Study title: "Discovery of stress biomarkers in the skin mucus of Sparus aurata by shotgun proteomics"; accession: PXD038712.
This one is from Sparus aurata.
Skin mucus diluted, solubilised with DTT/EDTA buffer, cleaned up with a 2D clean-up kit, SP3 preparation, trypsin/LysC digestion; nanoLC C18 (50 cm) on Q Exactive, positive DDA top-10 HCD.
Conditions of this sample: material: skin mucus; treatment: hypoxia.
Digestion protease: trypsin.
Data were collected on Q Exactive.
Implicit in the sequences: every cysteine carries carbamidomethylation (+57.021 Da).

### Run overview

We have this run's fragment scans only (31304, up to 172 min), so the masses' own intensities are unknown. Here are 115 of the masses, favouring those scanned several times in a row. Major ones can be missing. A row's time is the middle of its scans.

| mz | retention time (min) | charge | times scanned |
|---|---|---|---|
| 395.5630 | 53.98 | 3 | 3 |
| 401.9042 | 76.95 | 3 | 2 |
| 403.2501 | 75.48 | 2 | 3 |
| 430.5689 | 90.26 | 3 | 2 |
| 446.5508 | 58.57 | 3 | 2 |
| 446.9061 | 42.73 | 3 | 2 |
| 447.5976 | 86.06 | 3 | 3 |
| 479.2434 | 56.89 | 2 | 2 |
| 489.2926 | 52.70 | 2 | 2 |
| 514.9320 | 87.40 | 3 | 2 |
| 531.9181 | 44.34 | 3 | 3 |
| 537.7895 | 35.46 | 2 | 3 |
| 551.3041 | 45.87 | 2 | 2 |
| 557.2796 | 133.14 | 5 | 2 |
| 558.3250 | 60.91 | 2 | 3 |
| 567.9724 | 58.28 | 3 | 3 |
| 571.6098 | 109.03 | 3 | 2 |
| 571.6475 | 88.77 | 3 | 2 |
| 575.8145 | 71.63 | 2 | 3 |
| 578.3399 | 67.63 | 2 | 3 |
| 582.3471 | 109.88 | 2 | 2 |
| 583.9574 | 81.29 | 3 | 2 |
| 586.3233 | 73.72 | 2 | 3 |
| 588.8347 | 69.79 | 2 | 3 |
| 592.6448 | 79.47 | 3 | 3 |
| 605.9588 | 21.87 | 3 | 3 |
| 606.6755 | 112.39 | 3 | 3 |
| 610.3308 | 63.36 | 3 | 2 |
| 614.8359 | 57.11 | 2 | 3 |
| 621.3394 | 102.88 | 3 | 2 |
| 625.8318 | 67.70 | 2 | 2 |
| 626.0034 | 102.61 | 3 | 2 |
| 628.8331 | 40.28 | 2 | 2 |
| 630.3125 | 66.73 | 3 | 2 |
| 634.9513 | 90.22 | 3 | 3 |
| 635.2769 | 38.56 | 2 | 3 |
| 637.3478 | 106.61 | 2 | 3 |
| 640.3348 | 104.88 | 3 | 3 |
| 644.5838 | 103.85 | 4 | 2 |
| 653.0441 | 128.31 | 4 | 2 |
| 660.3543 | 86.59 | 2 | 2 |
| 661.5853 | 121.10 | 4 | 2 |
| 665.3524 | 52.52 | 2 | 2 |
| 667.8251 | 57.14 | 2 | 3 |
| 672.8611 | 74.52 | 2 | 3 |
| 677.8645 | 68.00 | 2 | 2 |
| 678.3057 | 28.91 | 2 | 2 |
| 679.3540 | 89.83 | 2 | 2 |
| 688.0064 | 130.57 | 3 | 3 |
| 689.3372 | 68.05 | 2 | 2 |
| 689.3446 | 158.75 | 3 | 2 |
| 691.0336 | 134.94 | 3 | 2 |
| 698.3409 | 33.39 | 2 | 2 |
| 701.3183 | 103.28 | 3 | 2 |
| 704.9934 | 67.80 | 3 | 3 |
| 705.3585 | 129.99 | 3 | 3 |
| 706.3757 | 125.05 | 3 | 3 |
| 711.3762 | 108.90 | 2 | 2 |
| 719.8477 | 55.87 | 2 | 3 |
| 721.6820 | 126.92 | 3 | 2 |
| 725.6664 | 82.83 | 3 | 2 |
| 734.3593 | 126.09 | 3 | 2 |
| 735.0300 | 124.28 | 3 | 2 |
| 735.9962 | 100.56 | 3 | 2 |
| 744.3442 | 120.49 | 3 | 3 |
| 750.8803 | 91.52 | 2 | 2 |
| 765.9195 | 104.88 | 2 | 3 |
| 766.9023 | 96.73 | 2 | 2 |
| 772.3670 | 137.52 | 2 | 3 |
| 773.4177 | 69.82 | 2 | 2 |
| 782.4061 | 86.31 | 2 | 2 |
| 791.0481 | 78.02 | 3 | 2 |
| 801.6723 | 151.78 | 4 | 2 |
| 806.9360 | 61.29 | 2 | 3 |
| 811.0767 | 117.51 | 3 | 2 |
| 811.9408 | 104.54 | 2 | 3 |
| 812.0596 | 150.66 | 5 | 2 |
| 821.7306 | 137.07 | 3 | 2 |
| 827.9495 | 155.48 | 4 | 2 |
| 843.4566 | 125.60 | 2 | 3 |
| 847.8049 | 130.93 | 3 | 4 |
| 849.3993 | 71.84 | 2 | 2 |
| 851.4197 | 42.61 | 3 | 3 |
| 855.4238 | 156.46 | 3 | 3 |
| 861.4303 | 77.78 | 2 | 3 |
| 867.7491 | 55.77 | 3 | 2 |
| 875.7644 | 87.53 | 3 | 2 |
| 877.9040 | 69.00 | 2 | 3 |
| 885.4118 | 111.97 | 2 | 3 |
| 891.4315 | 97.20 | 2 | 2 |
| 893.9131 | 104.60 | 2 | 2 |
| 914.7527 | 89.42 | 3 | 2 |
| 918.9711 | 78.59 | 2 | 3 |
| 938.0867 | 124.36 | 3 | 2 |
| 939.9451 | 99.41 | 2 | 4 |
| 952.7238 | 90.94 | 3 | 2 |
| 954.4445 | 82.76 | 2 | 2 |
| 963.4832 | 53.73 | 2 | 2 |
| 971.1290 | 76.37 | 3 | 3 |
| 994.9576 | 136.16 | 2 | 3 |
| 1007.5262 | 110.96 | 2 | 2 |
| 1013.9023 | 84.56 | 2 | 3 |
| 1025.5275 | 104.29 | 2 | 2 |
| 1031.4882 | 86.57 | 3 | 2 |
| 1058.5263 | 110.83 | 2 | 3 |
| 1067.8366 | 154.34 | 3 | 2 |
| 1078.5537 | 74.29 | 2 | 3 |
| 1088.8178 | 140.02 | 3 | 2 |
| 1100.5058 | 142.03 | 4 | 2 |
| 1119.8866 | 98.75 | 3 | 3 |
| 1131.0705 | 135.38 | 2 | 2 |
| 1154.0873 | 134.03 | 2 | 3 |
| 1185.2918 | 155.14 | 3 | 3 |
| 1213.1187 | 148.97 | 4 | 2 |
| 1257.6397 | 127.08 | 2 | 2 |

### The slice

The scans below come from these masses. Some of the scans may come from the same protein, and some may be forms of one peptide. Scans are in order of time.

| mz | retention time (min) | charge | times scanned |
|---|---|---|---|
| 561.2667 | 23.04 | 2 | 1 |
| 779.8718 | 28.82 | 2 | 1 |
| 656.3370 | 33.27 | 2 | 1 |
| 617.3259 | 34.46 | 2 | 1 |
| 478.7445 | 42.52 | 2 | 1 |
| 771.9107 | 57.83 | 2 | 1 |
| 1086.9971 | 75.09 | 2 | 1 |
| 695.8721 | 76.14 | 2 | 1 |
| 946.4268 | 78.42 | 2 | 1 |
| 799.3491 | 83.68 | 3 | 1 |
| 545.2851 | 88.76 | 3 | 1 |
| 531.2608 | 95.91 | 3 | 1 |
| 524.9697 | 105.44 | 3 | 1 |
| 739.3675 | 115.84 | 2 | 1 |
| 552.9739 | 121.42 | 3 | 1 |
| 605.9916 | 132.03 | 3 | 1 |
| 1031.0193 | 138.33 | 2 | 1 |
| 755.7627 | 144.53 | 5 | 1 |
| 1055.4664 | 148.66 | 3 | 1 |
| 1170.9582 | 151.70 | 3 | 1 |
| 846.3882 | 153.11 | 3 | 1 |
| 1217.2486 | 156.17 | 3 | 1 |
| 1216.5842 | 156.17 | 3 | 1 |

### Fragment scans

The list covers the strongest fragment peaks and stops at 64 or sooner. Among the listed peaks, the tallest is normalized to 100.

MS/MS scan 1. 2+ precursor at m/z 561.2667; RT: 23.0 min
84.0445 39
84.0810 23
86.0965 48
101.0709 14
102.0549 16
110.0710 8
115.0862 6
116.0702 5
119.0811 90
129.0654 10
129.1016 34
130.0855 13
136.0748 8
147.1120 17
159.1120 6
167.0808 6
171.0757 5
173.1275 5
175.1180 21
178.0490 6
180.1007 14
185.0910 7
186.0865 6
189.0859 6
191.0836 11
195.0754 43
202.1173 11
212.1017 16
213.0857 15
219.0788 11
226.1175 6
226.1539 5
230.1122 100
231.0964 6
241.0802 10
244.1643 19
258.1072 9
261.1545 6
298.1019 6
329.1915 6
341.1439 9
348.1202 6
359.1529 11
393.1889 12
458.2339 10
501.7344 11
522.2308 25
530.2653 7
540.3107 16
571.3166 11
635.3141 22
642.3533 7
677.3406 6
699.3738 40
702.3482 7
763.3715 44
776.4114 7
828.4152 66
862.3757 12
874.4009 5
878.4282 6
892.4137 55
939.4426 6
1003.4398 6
Hits: {"TQEGALEM(+15.99)AR": "99%"}
Protein: Myg1 exonuclease (MYG1, A0A671Y9K1)
Peak assignments:
| m/z | ion |
|---|---|
| 175.1180 | y1 +R |
| 393.1889 | y3 +M(+15.99)A |
| 522.2308 | y4 +E |
| 635.3141 | y5 +L |
| 763.3715 | y7 +GA |
| 892.4137 | y8 +E |
| 230.1122 | b2 +TQ |
| 359.1529 | b3 +E |
| 329.1915 | y3-CH4SO |
| 458.2339 | y4-CH4SO |
| 571.3166 | y5-CH4SO |
| 642.3533 | y6-CH4SO |
| 699.3738 | y7-CH4SO |
| 828.4152 | y8-CH4SO |
| 874.4009 | y8-H2O |
| 1003.4398 | y9-NH3 |
| 501.7344 | y9-H2O^2 |
| 212.1017 | b2-H2O |
| 213.0857 | b2-NH3 |
| 341.1439 | b3-H2O |
| 202.1173 | a2 |
| 258.1072 | int(EGA) |
| 348.1202 | int(EM(+15.99)A) |
| 84.0445 | imm(E-H2O) |
| 86.0965 | imm(L/I) |
| 101.0709 | imm(Q) |
| 102.0549 | imm(E) |

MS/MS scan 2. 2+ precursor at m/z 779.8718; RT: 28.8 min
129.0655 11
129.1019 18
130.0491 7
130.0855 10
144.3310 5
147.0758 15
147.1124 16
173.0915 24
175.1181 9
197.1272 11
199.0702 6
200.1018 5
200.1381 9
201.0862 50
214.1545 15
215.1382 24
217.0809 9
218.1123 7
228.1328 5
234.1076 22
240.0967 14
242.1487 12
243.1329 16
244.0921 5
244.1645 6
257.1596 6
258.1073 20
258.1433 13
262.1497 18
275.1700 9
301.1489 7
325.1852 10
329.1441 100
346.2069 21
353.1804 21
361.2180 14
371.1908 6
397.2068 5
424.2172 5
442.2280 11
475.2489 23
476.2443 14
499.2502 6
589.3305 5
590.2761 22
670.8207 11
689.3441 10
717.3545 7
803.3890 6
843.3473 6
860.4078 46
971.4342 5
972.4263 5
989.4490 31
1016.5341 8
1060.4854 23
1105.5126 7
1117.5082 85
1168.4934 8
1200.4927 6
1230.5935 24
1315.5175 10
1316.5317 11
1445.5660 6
Hits: {"AEQLGAEGNVDEAQK": "99%"}
Protein: LUC7-like (S. cerevisiae) (LUC7L, A0A671WAA6)
Peak assignments:
| m/z | ion |
|---|---|
| 147.1124 | y1 +K |
| 275.1700 | y2 +Q |
| 346.2069 | y3 +A |
| 475.2489 | y4 +E |
| 590.2761 | y5 +D |
| 689.3441 | y6 +V |
| 803.3890 | y7 +N |
| 860.4078 | y8 +G |
| 989.4490 | y9 +E |
| 1060.4854 | y10 +A |
| 1117.5082 | y11 +G |
| 1230.5935 | y12 +L |
| 201.0862 | b2 +AE |
| 329.1441 | b3 +Q |
| 442.2280 | b4 +L |
| 499.2502 | b5 +G |
| 129.1019 | y1-H2O |
| 130.0855 | y1-NH3 |
| 257.1596 | y2-H2O |
| 258.1433 | y2-NH3 |
| 971.4342 | y9-H2O |
| 972.4263 | y9-NH3 |
| 670.8207 | y13-H2O^2 |
| 424.2172 | b4-H2O |
| 173.0915 | a2 |
| 301.1489 | a3 |
| 129.0655 | int(GA) |
| 200.1018 | int(AQ) |
| 214.1545 | int(QL-CO) |
| 240.0967 | int(EQ-H2O) |
| 242.1487 | int(QL) |
| 258.1073 | int(EQ) |
| 353.1804 | int(EQL-H2O) |
| 371.1908 | int(EQL) |

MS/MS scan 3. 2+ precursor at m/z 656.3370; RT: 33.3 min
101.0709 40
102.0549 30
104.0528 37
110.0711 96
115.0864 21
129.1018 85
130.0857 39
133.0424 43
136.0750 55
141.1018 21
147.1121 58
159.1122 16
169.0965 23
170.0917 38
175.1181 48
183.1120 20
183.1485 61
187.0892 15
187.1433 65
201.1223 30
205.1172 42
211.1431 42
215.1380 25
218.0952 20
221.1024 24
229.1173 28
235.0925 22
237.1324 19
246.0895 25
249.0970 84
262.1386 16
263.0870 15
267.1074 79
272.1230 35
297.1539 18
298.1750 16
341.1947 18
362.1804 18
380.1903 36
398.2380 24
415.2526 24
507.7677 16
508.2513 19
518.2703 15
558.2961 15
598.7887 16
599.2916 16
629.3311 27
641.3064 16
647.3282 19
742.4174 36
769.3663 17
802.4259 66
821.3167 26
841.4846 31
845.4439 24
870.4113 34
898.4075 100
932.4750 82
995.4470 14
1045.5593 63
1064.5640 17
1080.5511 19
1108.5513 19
Hits: {"EHLSSQVDQLR": "90%"}
Protein: GRIP and coiled-coil domain containing 2 (GCC2, A0A671X7U7)
Peak assignments:
| m/z | ion |
|---|---|
| 175.1181 | y1 +R |
| 845.4439 | y7 |
| 932.4750 | y8 +S |
| 1045.5593 | y9 +L |
| 267.1074 | b2 +EH |
| 380.1903 | b3 +L |
| 249.0970 | b2-H2O |
| 362.1804 | b3-H2O |
| 102.0549 | a1 |
| 647.3282 | parent-H2O^2 |
| 101.0709 | imm(Q) |
| 110.0711 | imm(H) |

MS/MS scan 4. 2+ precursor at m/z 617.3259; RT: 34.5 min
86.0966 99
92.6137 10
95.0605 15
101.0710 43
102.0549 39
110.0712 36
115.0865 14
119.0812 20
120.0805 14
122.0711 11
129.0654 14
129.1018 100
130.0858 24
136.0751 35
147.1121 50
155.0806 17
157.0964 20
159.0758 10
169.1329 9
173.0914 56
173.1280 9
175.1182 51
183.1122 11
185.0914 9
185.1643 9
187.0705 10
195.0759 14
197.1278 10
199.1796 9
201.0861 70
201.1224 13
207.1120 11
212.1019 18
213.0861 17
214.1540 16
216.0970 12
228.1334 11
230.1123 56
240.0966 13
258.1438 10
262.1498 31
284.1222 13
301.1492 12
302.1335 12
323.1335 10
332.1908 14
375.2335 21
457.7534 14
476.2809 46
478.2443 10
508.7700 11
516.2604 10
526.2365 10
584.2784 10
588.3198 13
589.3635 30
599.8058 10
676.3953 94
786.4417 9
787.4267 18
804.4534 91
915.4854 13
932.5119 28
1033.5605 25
Hits: {"AETQQSLTLSR": "99%"}
Protein: GRIP and coiled-coil domain containing 2 (GCC2, A0A671X7U7)
Peak assignments:
| m/z | ion |
|---|---|
| 175.1182 | y1 +R |
| 262.1498 | y2 +S |
| 375.2335 | y3 +L |
| 476.2809 | y4 +T |
| 589.3635 | y5 +L |
| 676.3953 | y6 +S |
| 804.4534 | y7 +Q |
| 932.5119 | y8 +Q |
| 1033.5605 | y9 +T |
| 201.0861 | b2 +AE |
| 302.1335 | b3 +T |
| 786.4417 | y7-H2O |
| 787.4267 | y7-NH3 |
| 915.4854 | y8-NH3 |
| 457.7534 | y8-H2O^2 |
| 508.7700 | y9-NH3^2 |
| 284.1222 | b3-H2O |
| 173.0914 | a2 |
| 173.1280 | int(SL-CO) |
| 183.1122 | int(SL-H2O) |
| 201.1224 | int(SL) |
| 212.1019 | int(TQ-H2O) |
| 216.0970 | int(QS) |
| 230.1123 | int(TQ) |
| 86.0966 | imm(L/I) |
| 101.0710 | imm(Q) |
| 102.0549 | imm(E) |

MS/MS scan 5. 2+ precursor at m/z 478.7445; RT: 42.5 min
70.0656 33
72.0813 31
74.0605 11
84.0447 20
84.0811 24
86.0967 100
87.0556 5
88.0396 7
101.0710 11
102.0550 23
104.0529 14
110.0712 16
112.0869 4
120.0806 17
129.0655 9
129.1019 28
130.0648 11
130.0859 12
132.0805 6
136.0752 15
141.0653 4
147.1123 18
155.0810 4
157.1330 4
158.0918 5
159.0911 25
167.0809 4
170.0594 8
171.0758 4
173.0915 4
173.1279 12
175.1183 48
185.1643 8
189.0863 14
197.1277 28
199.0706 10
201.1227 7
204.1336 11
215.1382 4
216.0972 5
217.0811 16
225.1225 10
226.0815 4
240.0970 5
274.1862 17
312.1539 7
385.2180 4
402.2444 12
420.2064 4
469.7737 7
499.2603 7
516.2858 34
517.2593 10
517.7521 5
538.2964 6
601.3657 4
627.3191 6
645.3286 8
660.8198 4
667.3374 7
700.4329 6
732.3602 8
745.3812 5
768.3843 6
Hits: {"(-17.03)-QLSENQVR": "99%"}
Protein: Serine/threonine-protein phosphatase (LOC115581371, A0A671UL29)
Peak assignments:
| m/z | ion |
|---|---|
| 175.1183 | y1 +R |
| 274.1862 | y2 +V |
| 402.2444 | y3 +Q |
| 516.2858 | y4 +N |
| 645.3286 | y5 +E |
| 732.3602 | y6 +S |
| 225.1225 | b2 +(-17.03)-QL |
| 312.1539 | b3 +S |
| 158.0918 | y1-NH3 |
| 385.2180 | y3-NH3 |
| 499.2603 | y4-NH3 |
| 627.3191 | y5-H2O |
| 84.0447 | a1 |
| 197.1277 | a2 |
| 173.1279 | int(LS-CO) |
| 189.0863 | int(SE-CO) |
| 199.0706 | int(SE-H2O) |
| 201.1227 | int(LS) |
| 217.0811 | int(SE) |
| 72.0813 | imm(V) |
| 86.0967 | imm(L/I) |
| 87.0556 | imm(N) |
| 101.0710 | imm(Q) |
| 102.0550 | imm(E) |
| 112.0869 | imm(R-NH3) |

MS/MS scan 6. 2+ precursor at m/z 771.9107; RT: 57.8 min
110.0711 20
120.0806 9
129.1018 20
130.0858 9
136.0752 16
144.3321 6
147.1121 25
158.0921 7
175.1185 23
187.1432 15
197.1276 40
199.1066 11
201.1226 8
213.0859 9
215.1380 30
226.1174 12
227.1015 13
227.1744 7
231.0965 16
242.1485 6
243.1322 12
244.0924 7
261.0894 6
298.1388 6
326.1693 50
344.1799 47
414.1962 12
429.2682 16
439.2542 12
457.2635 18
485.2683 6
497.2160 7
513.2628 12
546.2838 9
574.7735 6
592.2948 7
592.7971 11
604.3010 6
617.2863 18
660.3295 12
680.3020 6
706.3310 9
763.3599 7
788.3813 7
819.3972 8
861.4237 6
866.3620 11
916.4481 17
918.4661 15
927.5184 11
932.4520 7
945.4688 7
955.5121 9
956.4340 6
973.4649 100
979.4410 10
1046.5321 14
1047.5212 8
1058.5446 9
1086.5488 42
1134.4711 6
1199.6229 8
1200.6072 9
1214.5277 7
Hits: {"LTEILGGAQNGDQVK": "99%"}
Protein: Ribosome quality control complex subunit NEMF (NEMF, A0A671V5B2)
Peak assignments:
| m/z | ion |
|---|---|
| 147.1121 | y1 +K |
| 546.2838 | y5 |
| 660.3295 | y6 +N |
| 788.3813 | y7 +Q |
| 916.4481 | y9 +GA |
| 973.4649 | y10 +G |
| 1086.5488 | y11 +L |
| 1199.6229 | y12 +I |
| 215.1380 | b2 +LT |
| 344.1799 | b3 +E |
| 457.2635 | b4 +I |
| 129.1018 | y1-H2O |
| 130.0858 | y1-NH3 |
| 956.4340 | y10-NH3 |
| 197.1276 | b2-H2O |
| 326.1693 | b3-H2O |
| 439.2542 | b4-H2O |
| 187.1432 | a2 |
| 429.2682 | a4 |
| 213.0859 | int(TE-H2O) |
| 227.1744 | int(IL) |
| 231.0965 | int(TE) |
| 243.1322 | int(EI) |
| 244.0924 | int(DQ) |

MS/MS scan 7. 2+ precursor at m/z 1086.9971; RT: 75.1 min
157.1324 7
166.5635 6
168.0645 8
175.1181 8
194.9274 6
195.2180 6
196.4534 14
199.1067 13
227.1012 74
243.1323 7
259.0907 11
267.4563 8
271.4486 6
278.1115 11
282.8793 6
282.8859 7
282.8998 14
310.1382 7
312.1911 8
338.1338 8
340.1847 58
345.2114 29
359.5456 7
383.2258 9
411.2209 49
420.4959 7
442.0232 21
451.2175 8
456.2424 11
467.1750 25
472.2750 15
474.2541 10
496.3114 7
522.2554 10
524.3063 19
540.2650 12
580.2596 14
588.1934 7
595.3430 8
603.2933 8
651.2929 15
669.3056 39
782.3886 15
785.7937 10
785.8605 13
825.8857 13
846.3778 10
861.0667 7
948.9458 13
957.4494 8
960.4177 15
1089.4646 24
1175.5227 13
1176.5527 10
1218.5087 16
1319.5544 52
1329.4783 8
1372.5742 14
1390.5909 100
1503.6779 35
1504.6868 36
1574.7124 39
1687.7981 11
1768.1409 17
Hits: unassigned

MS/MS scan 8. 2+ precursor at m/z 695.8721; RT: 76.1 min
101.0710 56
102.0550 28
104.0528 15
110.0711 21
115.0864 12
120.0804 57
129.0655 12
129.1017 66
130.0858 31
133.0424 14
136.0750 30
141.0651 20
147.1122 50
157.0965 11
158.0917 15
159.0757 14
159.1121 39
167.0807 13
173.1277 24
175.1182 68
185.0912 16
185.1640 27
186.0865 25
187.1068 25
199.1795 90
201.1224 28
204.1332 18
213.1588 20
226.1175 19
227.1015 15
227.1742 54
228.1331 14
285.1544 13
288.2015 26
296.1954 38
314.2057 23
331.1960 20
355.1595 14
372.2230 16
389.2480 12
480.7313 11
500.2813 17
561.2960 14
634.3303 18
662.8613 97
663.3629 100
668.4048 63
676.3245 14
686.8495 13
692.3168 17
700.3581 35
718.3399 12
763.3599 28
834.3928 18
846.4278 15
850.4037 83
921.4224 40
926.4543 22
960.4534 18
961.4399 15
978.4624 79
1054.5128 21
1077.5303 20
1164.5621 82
Hits: {"LLSVQSENMTLR": "99%"}
Protein: GRIP and coiled-coil domain containing 2 (GCC2, A0A671X7U7)
Peak assignments:
| m/z | ion |
|---|---|
| 175.1182 | y1 +R |
| 288.2015 | y2 +L |
| 389.2480 | y3 +T |
| 634.3303 | y5 +NM |
| 850.4037 | y7 +SE |
| 978.4624 | y8 +Q |
| 1077.5303 | y9 +V |
| 1164.5621 | y10 +S |
| 227.1742 | b2 +LL |
| 314.2057 | b3 +S |
| 158.0917 | y1-NH3 |
| 372.2230 | y3-NH3 |
| 960.4534 | y8-H2O |
| 961.4399 | y8-NH3 |
| 480.7313 | y8-H2O^2 |
| 296.1954 | b3-H2O |
| 199.1795 | a2 |
| 101.0710 | imm(Q) |
| 102.0550 | imm(E) |
| 104.0528 | imm(M) |

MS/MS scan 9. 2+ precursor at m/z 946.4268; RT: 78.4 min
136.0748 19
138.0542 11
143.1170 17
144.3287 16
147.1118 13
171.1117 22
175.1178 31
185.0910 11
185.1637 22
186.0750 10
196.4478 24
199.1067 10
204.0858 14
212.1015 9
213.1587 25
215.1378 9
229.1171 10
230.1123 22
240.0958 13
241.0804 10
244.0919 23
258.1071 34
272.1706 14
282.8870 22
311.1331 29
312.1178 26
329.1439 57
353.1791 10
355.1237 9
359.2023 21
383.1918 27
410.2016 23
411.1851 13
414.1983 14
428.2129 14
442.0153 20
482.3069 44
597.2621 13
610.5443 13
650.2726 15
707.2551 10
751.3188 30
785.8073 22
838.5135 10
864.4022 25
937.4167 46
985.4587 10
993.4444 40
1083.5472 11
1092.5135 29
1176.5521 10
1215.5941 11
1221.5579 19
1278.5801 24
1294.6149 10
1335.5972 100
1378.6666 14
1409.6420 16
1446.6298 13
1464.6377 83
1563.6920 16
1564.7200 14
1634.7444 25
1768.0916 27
Hits: {"QEAVEGGEVELTCMSPR": "99%"}
Protein: Cell adhesion molecule 4 (CADM4, A0A671WR42)
Peak assignments:
| m/z | ion |
|---|---|
| 175.1178 | y1 +R |
| 272.1706 | y2 +P |
| 359.2023 | y3 +S |
| 650.2726 | y5 +CM |
| 751.3188 | y6 +T |
| 864.4022 | y7 +L |
| 993.4444 | y8 +E |
| 1092.5135 | y9 +V |
| 1221.5579 | y10 +E |
| 1278.5801 | y11 +G |
| 1335.5972 | y12 +G |
| 1464.6377 | y13 +E |
| 1634.7444 | y15 +AV |
| 258.1071 | b2 +QE |
| 329.1439 | b3 +A |
| 428.2129 | b4 +V |
| 1446.6298 | y13-H2O |
| 240.0958 | b2-H2O |
| 241.0804 | b2-NH3 |
| 311.1331 | b3-H2O |
| 312.1178 | b3-NH3 |
| 410.2016 | b4-H2O |
| 411.1851 | b4-NH3 |
| 230.1123 | a2 |
| 937.4167 | parent-H2O^2 |
| 143.1170 | int(AV-CO) |
| 171.1117 | int(AV) |
| 185.0910 | int(SP) |
| 215.1378 | int(LT) |
| 229.1171 | int(VE) |
| 244.0919 | int(EGG) |

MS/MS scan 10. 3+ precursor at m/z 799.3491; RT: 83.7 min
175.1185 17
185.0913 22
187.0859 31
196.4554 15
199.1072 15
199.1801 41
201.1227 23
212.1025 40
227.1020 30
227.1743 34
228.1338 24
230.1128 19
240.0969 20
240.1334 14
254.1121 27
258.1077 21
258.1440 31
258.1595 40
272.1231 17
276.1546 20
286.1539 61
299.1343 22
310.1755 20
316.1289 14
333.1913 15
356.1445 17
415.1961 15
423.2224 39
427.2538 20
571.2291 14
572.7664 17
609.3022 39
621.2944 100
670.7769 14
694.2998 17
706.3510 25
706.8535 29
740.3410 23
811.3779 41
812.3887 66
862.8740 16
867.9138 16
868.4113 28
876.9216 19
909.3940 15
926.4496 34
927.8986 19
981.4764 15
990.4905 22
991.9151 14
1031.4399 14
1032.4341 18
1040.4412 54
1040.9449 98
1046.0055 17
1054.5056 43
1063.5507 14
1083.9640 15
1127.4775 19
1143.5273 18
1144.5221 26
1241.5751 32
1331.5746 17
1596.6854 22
Hits: {"AASSPEEGAHQDNYQAMWFEK": "99%"}
Protein: Oxysterol-binding protein (OSBP, A0A671YCF2)
Peak assignments:
| m/z | ion |
|---|---|
| 276.1546 | y2 +EK |
| 423.2224 | y3 +F |
| 609.3022 | y4 +W |
| 740.3410 | y5 +M |
| 811.3779 | y6 +A |
| 1331.5746 | y10 |
| 1596.6854 | y12 +HQ |
| 862.8740 | y14^2 +GA |
| 991.9151 | y16^2 +EE |
| 1040.4412 | y17^2 +P |
| 1083.9640 | y18^2 +S |
| 1127.4775 | y19^2 +S |
| 230.1128 | b3 +AAS |
| 258.1440 | y2-H2O |
| 1031.4399 | y17-H2O^2 |
| 212.1025 | b3-H2O |
| 299.1343 | b4-H2O |
| 240.0969 | int(EGA-H2O) |
| 254.1121 | int(SSP-H2O) |
| 258.1077 | int(EGA) |
| 272.1231 | int(SSP) |
| 356.1445 | int(PEE) |
| 1040.9449 | y17^2 M+1 |

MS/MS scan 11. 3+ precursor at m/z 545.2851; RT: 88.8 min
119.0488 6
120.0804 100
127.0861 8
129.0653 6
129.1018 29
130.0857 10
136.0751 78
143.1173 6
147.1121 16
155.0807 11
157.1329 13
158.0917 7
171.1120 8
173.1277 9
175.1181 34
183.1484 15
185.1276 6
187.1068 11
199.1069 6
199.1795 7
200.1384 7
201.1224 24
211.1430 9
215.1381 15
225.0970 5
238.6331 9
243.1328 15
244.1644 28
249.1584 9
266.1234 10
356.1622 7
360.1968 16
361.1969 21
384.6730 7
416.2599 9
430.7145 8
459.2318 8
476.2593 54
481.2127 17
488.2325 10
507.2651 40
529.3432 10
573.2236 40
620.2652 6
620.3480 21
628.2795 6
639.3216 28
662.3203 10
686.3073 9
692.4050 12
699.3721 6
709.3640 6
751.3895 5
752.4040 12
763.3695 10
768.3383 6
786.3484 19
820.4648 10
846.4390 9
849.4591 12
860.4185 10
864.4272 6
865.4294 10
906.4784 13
Hits: {"RDADDIQQYLLQR": "90%"}
Protein: Aminopeptidase (NPEPPS, A0A671TTU8)
Peak assignments:
| m/z | ion |
|---|---|
| 175.1181 | y1 +R |
| 416.2599 | y3 +LQ |
| 529.3432 | y4 +L |
| 692.4050 | y5 +Y |
| 820.4648 | y6 +Q |
| 573.2236 | b5 |
| 686.3073 | b6 +I |
| 158.0917 | y1-NH3 |
| 136.0751 | imm(Y) |
Looks chimeric with: AISHLNNNFLFGQR (3+), giving b2 185.1276, y3 360.1968, y4 507.2651, y5 620.3480, b8 864.4272

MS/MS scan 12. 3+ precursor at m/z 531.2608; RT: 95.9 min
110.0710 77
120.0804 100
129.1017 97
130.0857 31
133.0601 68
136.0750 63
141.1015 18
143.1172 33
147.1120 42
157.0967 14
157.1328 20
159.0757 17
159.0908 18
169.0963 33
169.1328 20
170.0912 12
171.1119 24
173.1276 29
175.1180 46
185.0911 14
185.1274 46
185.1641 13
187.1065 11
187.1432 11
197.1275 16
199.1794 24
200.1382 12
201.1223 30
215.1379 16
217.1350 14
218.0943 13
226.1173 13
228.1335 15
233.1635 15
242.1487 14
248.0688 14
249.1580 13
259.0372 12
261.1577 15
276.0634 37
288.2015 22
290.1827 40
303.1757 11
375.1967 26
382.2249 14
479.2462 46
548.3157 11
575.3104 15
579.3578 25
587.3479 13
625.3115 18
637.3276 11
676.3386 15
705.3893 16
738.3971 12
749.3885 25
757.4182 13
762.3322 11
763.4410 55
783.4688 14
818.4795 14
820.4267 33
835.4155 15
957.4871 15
Hits: {"DCIFVHAGGFIGGNK": "99%"}
Protein: Myg1 exonuclease (MYG1, A0A671Y9K1)
Peak assignments:
| m/z | ion |
|---|---|
| 147.1120 | y1 +K |
| 261.1577 | y2 +N |
| 375.1967 | y4 +GG |
| 749.3885 | y8 |
| 820.4267 | y9 +A |
| 957.4871 | y10 +H |
| 479.2462 | y10^2 |
| 276.0634 | b2 +DC |
| 129.1017 | y1-H2O |
| 130.0857 | y1-NH3 |
| 248.0688 | a2 |
| 228.1335 | int(IGG) |
| 110.0710 | imm(H) |
| 120.0804 | imm(F) |

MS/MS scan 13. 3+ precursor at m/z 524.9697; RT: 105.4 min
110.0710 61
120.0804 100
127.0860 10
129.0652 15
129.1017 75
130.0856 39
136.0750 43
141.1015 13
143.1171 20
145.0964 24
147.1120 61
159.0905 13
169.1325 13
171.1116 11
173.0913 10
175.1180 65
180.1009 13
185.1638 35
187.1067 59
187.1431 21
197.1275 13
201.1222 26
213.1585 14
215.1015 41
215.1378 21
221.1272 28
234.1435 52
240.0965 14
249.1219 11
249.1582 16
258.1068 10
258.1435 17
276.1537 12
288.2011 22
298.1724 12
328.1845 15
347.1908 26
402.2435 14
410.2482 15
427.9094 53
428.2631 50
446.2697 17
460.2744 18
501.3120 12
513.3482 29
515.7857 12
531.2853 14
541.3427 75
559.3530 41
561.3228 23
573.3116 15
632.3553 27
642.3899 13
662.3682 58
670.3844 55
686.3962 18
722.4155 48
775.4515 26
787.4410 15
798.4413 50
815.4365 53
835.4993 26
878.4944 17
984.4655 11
Hits: {"RGLTIEQLTTLAEK": "99%"}
Protein: Signal transducer and activator of transcription (STAT3, A0A671XUB0)
Peak assignments:
| m/z | ion |
|---|---|
| 147.1120 | y1 +K |
| 276.1537 | y2 +E |
| 347.1908 | y3 +A |
| 460.2744 | y4 +L |
| 561.3228 | y5 +T |
| 662.3682 | y6 +T |
| 775.4515 | y7 +L |
| 428.2631 | b4 |
| 541.3427 | b5 +I |
| 670.3844 | b6 +E |
| 798.4413 | b7 +Q |
| 129.1017 | y1-H2O |
| 130.0856 | y1-NH3 |
| 258.1435 | y2-H2O |
| 410.2482 | b4-H2O |
| 513.3482 | a5 |
| 642.3899 | a6 |

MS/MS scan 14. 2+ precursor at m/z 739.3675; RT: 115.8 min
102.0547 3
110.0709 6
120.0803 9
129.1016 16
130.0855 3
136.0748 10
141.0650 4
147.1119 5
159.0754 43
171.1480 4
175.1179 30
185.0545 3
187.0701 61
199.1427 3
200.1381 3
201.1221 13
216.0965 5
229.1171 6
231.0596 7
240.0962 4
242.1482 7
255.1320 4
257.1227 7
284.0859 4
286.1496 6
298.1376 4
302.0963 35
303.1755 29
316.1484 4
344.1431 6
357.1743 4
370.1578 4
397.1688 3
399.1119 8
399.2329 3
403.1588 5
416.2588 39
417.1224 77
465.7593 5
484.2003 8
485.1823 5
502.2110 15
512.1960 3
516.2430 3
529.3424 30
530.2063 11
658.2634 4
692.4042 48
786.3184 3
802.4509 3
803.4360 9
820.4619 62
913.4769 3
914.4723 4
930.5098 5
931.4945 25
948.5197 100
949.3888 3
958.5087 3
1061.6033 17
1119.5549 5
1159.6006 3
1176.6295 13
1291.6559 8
Compared with scan 11, the neutral mass is about 156.11 Da lighter. Shared peaks include that scan's y1, y3, y4, y5 and y6. Shifted by that mass: that scan's b6 to 530.2063 (b5 here).
Hits: {"DADDIQQYLLQR": "99%"}
Protein: Aminopeptidase (NPEPPS, A0A671TTU8)
Peak assignments:
| m/z | ion |
|---|---|
| 175.1179 | y1 +R |
| 303.1755 | y2 +Q |
| 416.2588 | y3 +L |
| 529.3424 | y4 +L |
| 692.4042 | y5 +Y |
| 820.4619 | y6 +Q |
| 948.5197 | y7 +Q |
| 1061.6033 | y8 +I |
| 1176.6295 | y9 +D |
| 1291.6559 | y10 +D |
| 187.0701 | b2 +DA |
| 302.0963 | b3 +D |
| 417.1224 | b4 +D |
| 530.2063 | b5 +I |
| 658.2634 | b6 +Q |
| 786.3184 | b7 +Q |
| 949.3888 | b8 +Y |
| 286.1496 | y2-NH3 |
| 399.2329 | y3-NH3 |
| 803.4360 | y6-NH3 |
| 931.4945 | y7-NH3 |
| 1159.6006 | y9-NH3 |
| 284.0859 | b3-H2O |
| 399.1119 | b4-H2O |
| 512.1960 | b5-H2O |
| 159.0754 | a2 |
| 502.2110 | a5 |
| 201.1221 | int(DI-CO) |
| 229.1171 | int(DI) |
| 231.0596 | int(DD) |
| 242.1482 | int(IQ) |
| 257.1227 | int(QQ) |
| 344.1431 | int(DDI) |
| 357.1743 | int(DIQ) |
| 136.0748 | imm(Y) |

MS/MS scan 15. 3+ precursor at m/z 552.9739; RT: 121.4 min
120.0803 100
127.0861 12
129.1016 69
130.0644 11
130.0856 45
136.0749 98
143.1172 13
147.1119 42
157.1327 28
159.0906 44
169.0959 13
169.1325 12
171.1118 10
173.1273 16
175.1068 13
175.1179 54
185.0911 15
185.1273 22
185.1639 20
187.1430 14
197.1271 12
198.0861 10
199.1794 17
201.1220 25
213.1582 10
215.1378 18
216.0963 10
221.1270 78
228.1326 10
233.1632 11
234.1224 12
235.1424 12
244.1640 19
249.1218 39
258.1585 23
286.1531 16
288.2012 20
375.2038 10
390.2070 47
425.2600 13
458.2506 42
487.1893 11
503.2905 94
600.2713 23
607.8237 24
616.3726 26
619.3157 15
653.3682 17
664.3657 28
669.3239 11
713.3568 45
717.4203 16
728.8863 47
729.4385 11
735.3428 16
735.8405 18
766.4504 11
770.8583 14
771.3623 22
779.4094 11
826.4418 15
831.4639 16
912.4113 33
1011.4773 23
Hits: {"YGHELLINTLITNR": "99%"}
Protein: Ankyrin repeat domain 28 (ANKRD28, A0A671UMC1)
Peak assignments:
| m/z | ion |
|---|---|
| 175.1179 | y1 +R |
| 390.2070 | y3 +TN |
| 503.2905 | y4 +I |
| 616.3726 | y5 +L |
| 717.4203 | y6 +T |
| 831.4639 | y7 +N |
| 487.1893 | b4 |
| 600.2713 | b5 +L |
| 713.3568 | b6 +L |
| 826.4418 | b7 +I |
| 136.0749 | imm(Y) |

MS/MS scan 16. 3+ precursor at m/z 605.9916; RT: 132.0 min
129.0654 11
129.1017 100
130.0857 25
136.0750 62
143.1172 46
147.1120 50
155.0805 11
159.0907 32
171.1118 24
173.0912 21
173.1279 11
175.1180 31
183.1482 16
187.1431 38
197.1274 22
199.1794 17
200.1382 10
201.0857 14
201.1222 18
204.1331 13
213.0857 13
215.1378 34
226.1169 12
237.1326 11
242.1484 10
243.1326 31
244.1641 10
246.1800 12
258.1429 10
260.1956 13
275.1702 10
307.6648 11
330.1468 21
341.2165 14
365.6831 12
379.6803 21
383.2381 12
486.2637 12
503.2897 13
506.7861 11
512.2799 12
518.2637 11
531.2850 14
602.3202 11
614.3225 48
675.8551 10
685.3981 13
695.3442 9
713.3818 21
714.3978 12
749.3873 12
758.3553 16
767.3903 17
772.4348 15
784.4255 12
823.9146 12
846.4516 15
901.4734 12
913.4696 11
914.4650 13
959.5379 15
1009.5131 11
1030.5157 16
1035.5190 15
Hits: {"HTHAPDVVLDTLEQLK": "90%"}
Protein: SLIT-ROBO Rho GTPase-activating protein 2 (SRGAP2C, A0A671UXZ9)
Peak assignments:
| m/z | ion |
|---|---|
| 147.1120 | y1 +K |
| 260.1956 | y2 +L |
| 846.4516 | y7 |
| 959.5379 | y8 +L |
| 330.1468 | b6^2 |
| 758.3553 | b7 +V |
| 379.6803 | b7^2 |
| 129.1017 | y1-H2O |
| 130.0857 | y1-NH3 |
| 714.3978 | y6-NH3 |

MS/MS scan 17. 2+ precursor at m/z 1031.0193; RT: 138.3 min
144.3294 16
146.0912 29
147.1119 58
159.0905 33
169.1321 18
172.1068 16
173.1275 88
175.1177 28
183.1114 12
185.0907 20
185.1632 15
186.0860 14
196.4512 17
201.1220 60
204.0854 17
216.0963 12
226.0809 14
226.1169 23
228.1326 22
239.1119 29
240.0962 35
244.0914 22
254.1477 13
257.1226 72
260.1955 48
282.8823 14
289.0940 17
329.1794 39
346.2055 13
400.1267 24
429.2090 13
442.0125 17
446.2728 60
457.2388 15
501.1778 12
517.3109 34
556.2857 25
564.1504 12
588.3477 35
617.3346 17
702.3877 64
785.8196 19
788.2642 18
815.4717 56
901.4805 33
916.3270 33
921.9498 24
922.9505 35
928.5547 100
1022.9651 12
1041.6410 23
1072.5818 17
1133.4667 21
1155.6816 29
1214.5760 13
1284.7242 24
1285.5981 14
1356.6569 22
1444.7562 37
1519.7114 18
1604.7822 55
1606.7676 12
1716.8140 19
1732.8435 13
Hits: {"TVQQCCENILLNAAWLK": "99%"}
Protein: Aminopeptidase (NPEPPS, A0A671TTU8)
Peak assignments:
| m/z | ion |
|---|---|
| 147.1119 | y1 +K |
| 260.1955 | y2 +L |
| 446.2728 | y3 +W |
| 517.3109 | y4 +A |
| 588.3477 | y5 +A |
| 702.3877 | y6 +N |
| 815.4717 | y7 +L |
| 928.5547 | y8 +L |
| 1041.6410 | y9 +I |
| 1155.6816 | y10 +N |
| 1284.7242 | y11 +E |
| 1444.7562 | y12 +C |
| 1604.7822 | y13 +C |
| 1732.8435 | y14 +Q |
| 201.1220 | b2 +TV |
| 329.1794 | b3 +Q |
| 457.2388 | b4 +Q |
| 1133.4667 | b9 |
| 921.9498 | y15-H2O^2 |
| 183.1114 | b2-H2O |
| 173.1275 | a2 |
| 186.0860 | int(NA) |
| 216.0963 | int(EN-CO) |
| 226.0809 | int(EN-H2O) |
| 228.1326 | int(VQ) |
| 244.0914 | int(EN) |
| 257.1226 | int(QQ) |
| 289.0940 | int(QC) |
| 564.1504 | int(CCEN) |
| 159.0905 | imm(W) |

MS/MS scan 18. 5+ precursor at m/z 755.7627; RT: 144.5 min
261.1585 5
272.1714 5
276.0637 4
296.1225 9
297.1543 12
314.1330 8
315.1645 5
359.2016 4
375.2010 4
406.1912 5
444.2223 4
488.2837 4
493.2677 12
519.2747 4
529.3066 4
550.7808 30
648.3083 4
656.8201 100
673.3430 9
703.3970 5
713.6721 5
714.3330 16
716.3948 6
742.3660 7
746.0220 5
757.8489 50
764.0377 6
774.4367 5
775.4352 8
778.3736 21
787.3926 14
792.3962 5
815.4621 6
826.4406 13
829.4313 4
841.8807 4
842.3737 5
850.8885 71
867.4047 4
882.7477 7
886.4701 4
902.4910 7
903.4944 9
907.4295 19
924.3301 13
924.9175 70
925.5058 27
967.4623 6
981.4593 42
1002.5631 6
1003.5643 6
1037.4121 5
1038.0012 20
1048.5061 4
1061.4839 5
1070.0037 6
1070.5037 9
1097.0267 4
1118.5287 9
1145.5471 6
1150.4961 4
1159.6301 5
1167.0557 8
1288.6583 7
Hits: {"ALDRLQEVPHEGPMCDLLWSDPDDRGGWGISPR": "99%"}
Protein: Serine/threonine-protein phosphatase (LOC115581371, A0A671UL29)
Peak assignments:
| m/z | ion |
|---|---|
| 272.1714 | y2 +PR |
| 359.2016 | y3 +S |
| 529.3066 | y5 +GI |
| 829.4313 | y8 +GGW |
| 493.2677 | y9^2 +R |
| 550.7808 | y10^2 +D |
| 656.8201 | y12^2 +PD |
| 714.3330 | y13^2 +D |
| 757.8489 | y14^2 +S |
| 850.8885 | y15^2 +W |
| 907.4295 | y16^2 +L |
| 826.4406 | b7 |
| 925.5058 | b8 +V |
| 1288.6583 | b11 +PHE |
| 673.3430 | b12^2 +G |
| 787.3926 | b14^2 +PM |
| 867.4047 | b15^2 +C |
| 924.9175 | b16^2 +D |
| 981.4593 | b17^2 +L |
| 1038.0012 | b18^2 +L |
| 648.3083 | y12-NH3^2 |
| 841.8807 | y15-H2O^2 |
| 842.3737 | y15-NH3^2 |
| 276.0637 | int(CD) |
| 444.2223 | int(WGIS) |

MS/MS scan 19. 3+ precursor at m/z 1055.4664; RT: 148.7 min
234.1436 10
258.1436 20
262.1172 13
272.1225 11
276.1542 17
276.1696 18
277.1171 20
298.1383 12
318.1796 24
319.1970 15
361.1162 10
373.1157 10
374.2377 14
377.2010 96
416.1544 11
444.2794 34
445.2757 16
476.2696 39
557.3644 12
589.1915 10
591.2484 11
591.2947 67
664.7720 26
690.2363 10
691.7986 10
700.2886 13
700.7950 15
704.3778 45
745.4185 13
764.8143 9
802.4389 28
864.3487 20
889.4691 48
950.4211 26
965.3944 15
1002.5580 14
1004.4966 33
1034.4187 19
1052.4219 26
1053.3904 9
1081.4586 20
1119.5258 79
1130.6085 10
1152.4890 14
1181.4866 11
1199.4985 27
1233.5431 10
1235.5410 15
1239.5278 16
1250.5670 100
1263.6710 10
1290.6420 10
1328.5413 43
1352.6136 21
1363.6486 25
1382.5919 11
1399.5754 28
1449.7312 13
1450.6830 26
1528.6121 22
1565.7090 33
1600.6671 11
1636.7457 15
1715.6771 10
Hits: unknown

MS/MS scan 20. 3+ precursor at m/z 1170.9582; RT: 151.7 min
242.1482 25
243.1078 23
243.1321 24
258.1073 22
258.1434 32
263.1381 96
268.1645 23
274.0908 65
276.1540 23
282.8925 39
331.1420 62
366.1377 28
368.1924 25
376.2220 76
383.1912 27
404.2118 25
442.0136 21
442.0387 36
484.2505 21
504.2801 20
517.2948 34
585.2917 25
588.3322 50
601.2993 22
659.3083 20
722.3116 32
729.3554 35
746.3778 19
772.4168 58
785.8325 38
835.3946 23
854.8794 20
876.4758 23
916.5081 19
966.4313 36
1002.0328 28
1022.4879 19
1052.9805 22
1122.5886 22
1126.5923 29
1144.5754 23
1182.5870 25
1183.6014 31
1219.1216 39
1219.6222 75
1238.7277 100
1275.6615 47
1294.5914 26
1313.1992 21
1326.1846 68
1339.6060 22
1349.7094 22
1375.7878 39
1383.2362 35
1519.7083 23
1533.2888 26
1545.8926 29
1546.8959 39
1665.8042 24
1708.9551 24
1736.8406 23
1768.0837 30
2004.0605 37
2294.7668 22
Hits: {"VYLAGNQLTIADTFMYYGIHPLIVDLAIQEK selected as M+1": "99%"}
Protein: Eukaryotic translation elongation factor 1 epsilon 1 (EEF1E1, A0A671VQ13)
Peak assignments:
| m/z | ion |
|---|---|
| 276.1540 | y2 +EK |
| 404.2118 | y3 +Q |
| 517.2948 | y4 +I |
| 588.3322 | y5 +A |
| 1238.7277 | y11 |
| 1375.7878 | y12 +H |
| 1545.8926 | y14 +GI |
| 1708.9551 | y15 +Y |
| 1002.0328 | y17^2 +MY |
| 1183.6014 | y20^2 +DTF |
| 1219.1216 | y21^2 +A |
| 1275.6615 | y22^2 +I |
| 1326.1846 | y23^2 +T |
| 263.1381 | b2 +VY |
| 376.2220 | b3 +L |
| 504.2801 | b5 +AG |
| 746.3778 | b7 +NQ |
| 258.1434 | y2-H2O |
| 601.2993 | b6-NH3 |
| 729.3554 | b7-NH3 |
| 242.1482 | int(LAG) |
| 243.1078 | int(AGN) |
| 1219.6222 | y21^2 M+1 |
| 1546.8959 | y14 M+1 |

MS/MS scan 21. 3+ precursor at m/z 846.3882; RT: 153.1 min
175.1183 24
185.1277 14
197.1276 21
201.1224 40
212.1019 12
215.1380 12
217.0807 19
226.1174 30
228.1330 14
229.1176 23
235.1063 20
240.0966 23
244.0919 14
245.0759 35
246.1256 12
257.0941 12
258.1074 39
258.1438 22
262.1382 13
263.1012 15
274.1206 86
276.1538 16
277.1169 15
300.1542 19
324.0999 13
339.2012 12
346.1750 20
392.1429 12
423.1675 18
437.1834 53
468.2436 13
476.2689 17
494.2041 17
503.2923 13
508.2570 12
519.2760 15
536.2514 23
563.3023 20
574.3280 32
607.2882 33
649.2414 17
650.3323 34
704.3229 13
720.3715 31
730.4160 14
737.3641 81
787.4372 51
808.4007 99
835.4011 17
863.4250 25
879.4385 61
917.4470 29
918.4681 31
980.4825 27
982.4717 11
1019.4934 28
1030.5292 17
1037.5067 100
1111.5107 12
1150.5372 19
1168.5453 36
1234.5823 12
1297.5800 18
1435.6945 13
Hits: none found

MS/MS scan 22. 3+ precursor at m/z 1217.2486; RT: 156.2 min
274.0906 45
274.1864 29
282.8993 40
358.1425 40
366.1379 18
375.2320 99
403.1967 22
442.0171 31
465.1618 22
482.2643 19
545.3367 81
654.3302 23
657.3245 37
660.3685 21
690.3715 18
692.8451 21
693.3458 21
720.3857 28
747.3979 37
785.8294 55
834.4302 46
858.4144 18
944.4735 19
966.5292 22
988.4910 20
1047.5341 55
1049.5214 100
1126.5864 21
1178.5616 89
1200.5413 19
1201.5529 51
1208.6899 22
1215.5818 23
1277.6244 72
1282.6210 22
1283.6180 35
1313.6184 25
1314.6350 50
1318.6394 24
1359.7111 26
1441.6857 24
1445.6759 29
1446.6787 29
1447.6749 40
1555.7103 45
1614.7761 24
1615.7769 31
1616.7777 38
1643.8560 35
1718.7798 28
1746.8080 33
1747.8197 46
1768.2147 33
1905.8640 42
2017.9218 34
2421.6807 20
Hits: {"FATTPTMSTYLVAFVIGEYDYVESQSSDGITVR selected as M+2": "90%"}
Protein: Aminopeptidase (NPEPPS, A0A671TTU8)
Peak assignments:
| m/z | ion |
|---|---|
| 274.1864 | y2 +VR |
| 375.2320 | y3 +T |
| 545.3367 | y5 +GI |
| 660.3685 | y6 +D |
| 747.3979 | y7 +S |
| 834.4302 | y8 +S |
| 1049.5214 | y10 +SQ |
| 1178.5616 | y11 +E |
| 1277.6244 | y12 +V |
| 1555.7103 | y14 +DY |
| 1718.7798 | y15 +Y |
| 2017.9218 | y18 +IGE |
| 1313.6184 | b12 |
| 944.4735 | y9-H2O |
| 403.1967 | b4-H2O |
| 465.1618 | int(GEYD) |

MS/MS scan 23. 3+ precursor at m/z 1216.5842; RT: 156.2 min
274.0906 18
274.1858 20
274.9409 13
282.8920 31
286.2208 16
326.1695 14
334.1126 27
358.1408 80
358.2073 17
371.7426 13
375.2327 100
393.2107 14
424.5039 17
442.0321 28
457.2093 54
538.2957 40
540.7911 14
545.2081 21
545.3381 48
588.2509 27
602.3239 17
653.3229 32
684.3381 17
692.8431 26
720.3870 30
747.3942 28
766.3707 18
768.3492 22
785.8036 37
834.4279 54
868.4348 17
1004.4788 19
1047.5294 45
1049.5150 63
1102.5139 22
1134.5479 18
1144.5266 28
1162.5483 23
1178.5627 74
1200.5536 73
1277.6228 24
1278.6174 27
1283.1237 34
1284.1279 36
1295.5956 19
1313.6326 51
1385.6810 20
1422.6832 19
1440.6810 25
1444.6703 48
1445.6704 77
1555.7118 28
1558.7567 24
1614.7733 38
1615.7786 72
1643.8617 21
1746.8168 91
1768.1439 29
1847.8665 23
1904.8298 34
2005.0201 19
Hits: {"FATTPTMSTYLVAFVIGEYDYVESQSSDGITVR": "90%"}
Protein: Aminopeptidase (NPEPPS, A0A671TTU8)
Peak assignments:
| m/z | ion |
|---|---|
| 274.1858 | y2 +VR |
| 375.2327 | y3 +T |
| 545.3381 | y5 +GI |
| 747.3942 | y7 +SD |
| 834.4279 | y8 +S |
| 1049.5150 | y10 +SQ |
| 1178.5627 | y11 +E |
| 1277.6228 | y12 +V |
| 1440.6810 | y13 +Y |
| 1555.7118 | y14 +D |
| 1904.8298 | y17 +GEY |
| 1313.6326 | b12 |
| 358.2073 | y3-NH3 |
| 1422.6832 | y13-H2O |
| 1278.6174 | y12 M+1 |
Looks chimeric with: AGVPMEVMGLMLGEFVDDYTVR (2+), giving y4 538.2957, y5 653.3229, b7 684.3381, y6 768.3492, y12 1444.6703, y14 1614.7733

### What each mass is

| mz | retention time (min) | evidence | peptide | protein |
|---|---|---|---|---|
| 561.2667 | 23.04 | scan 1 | TQEGALEM(+15.99)AR | MYG1 |
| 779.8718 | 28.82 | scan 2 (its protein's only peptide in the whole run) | AEQLGAEGNVDEAQK | LUC7L (rests on one peptide) |
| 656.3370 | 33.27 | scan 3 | EHLSSQVDQLR | GCC2 |
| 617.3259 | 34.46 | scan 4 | AETQQSLTLSR | GCC2 |
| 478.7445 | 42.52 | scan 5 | (-17.03)-QLSENQVR | Serine/threonine-protein phosphatase (A0A671UL29) |
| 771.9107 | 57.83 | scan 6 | LTEILGGAQNGDQVK | NEMF |
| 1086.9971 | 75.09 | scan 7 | unknown | - |
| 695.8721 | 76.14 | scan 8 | LLSVQSENMTLR | GCC2 |
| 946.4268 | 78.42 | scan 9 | QEAVEGGEVELTCMSPR | CADM4 |
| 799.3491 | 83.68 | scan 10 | AASSPEEGAHQDNYQAMWFEK | OSBP |
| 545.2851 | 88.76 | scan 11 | RDADDIQQYLLQR | NPEPPS |
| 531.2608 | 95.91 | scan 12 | DCIFVHAGGFIGGNK | MYG1 |
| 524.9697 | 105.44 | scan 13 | RGLTIEQLTTLAEK | STAT3 |
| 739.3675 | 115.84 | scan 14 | DADDIQQYLLQR | NPEPPS |
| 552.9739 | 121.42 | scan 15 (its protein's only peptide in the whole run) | YGHELLINTLITNR | ANKRD28 (rests on one peptide) |
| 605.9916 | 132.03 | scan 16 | HTHAPDVVLDTLEQLK | SRGAP2C |
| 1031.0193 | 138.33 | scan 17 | TVQQCCENILLNAAWLK | NPEPPS |
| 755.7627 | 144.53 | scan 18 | ALDRLQEVPHEGPMCDLLWSDPDDRGGWGISPR | Serine/threonine-protein phosphatase (A0A671UL29) |
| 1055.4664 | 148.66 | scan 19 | unknown | - |
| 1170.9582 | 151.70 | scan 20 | VYLAGNQLTIADTFMYYGIHPLIVDLAIQEK selected as M+1 | EEF1E1 |
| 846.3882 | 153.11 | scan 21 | unknown | - |
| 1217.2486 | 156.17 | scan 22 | FATTPTMSTYLVAFVIGEYDYVESQSSDGITVR selected as M+2 | NPEPPS |
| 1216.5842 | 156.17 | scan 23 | FATTPTMSTYLVAFVIGEYDYVESQSSDGITVR | NPEPPS |

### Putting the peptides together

- Scans 1 and 12: 2 peptides of Myg1 exonuclease (MYG1, A0A671Y9K1). These scans cover residues 360-384 of its 399 residues.
- Scans 3, 4 and 8: 3 peptides of GRIP and coiled-coil domain containing 2 (GCC2, A0A671X7U7). These scans cover residues 92-102, 1309-1319 and 1368-1379 of its 1650 residues.
- Scans 5 and 18: 2 peptides of Serine/threonine-protein phosphatase (LOC115581371, A0A671UL29). These scans cover residues 22-29 and 182-214 of its 309 residues.
- Scans 11, 14, 17, 22 and 23: 4 peptides of Aminopeptidase (NPEPPS, A0A671TTU8). These scans cover residues 257-289 and 905-934 of its 939 residues.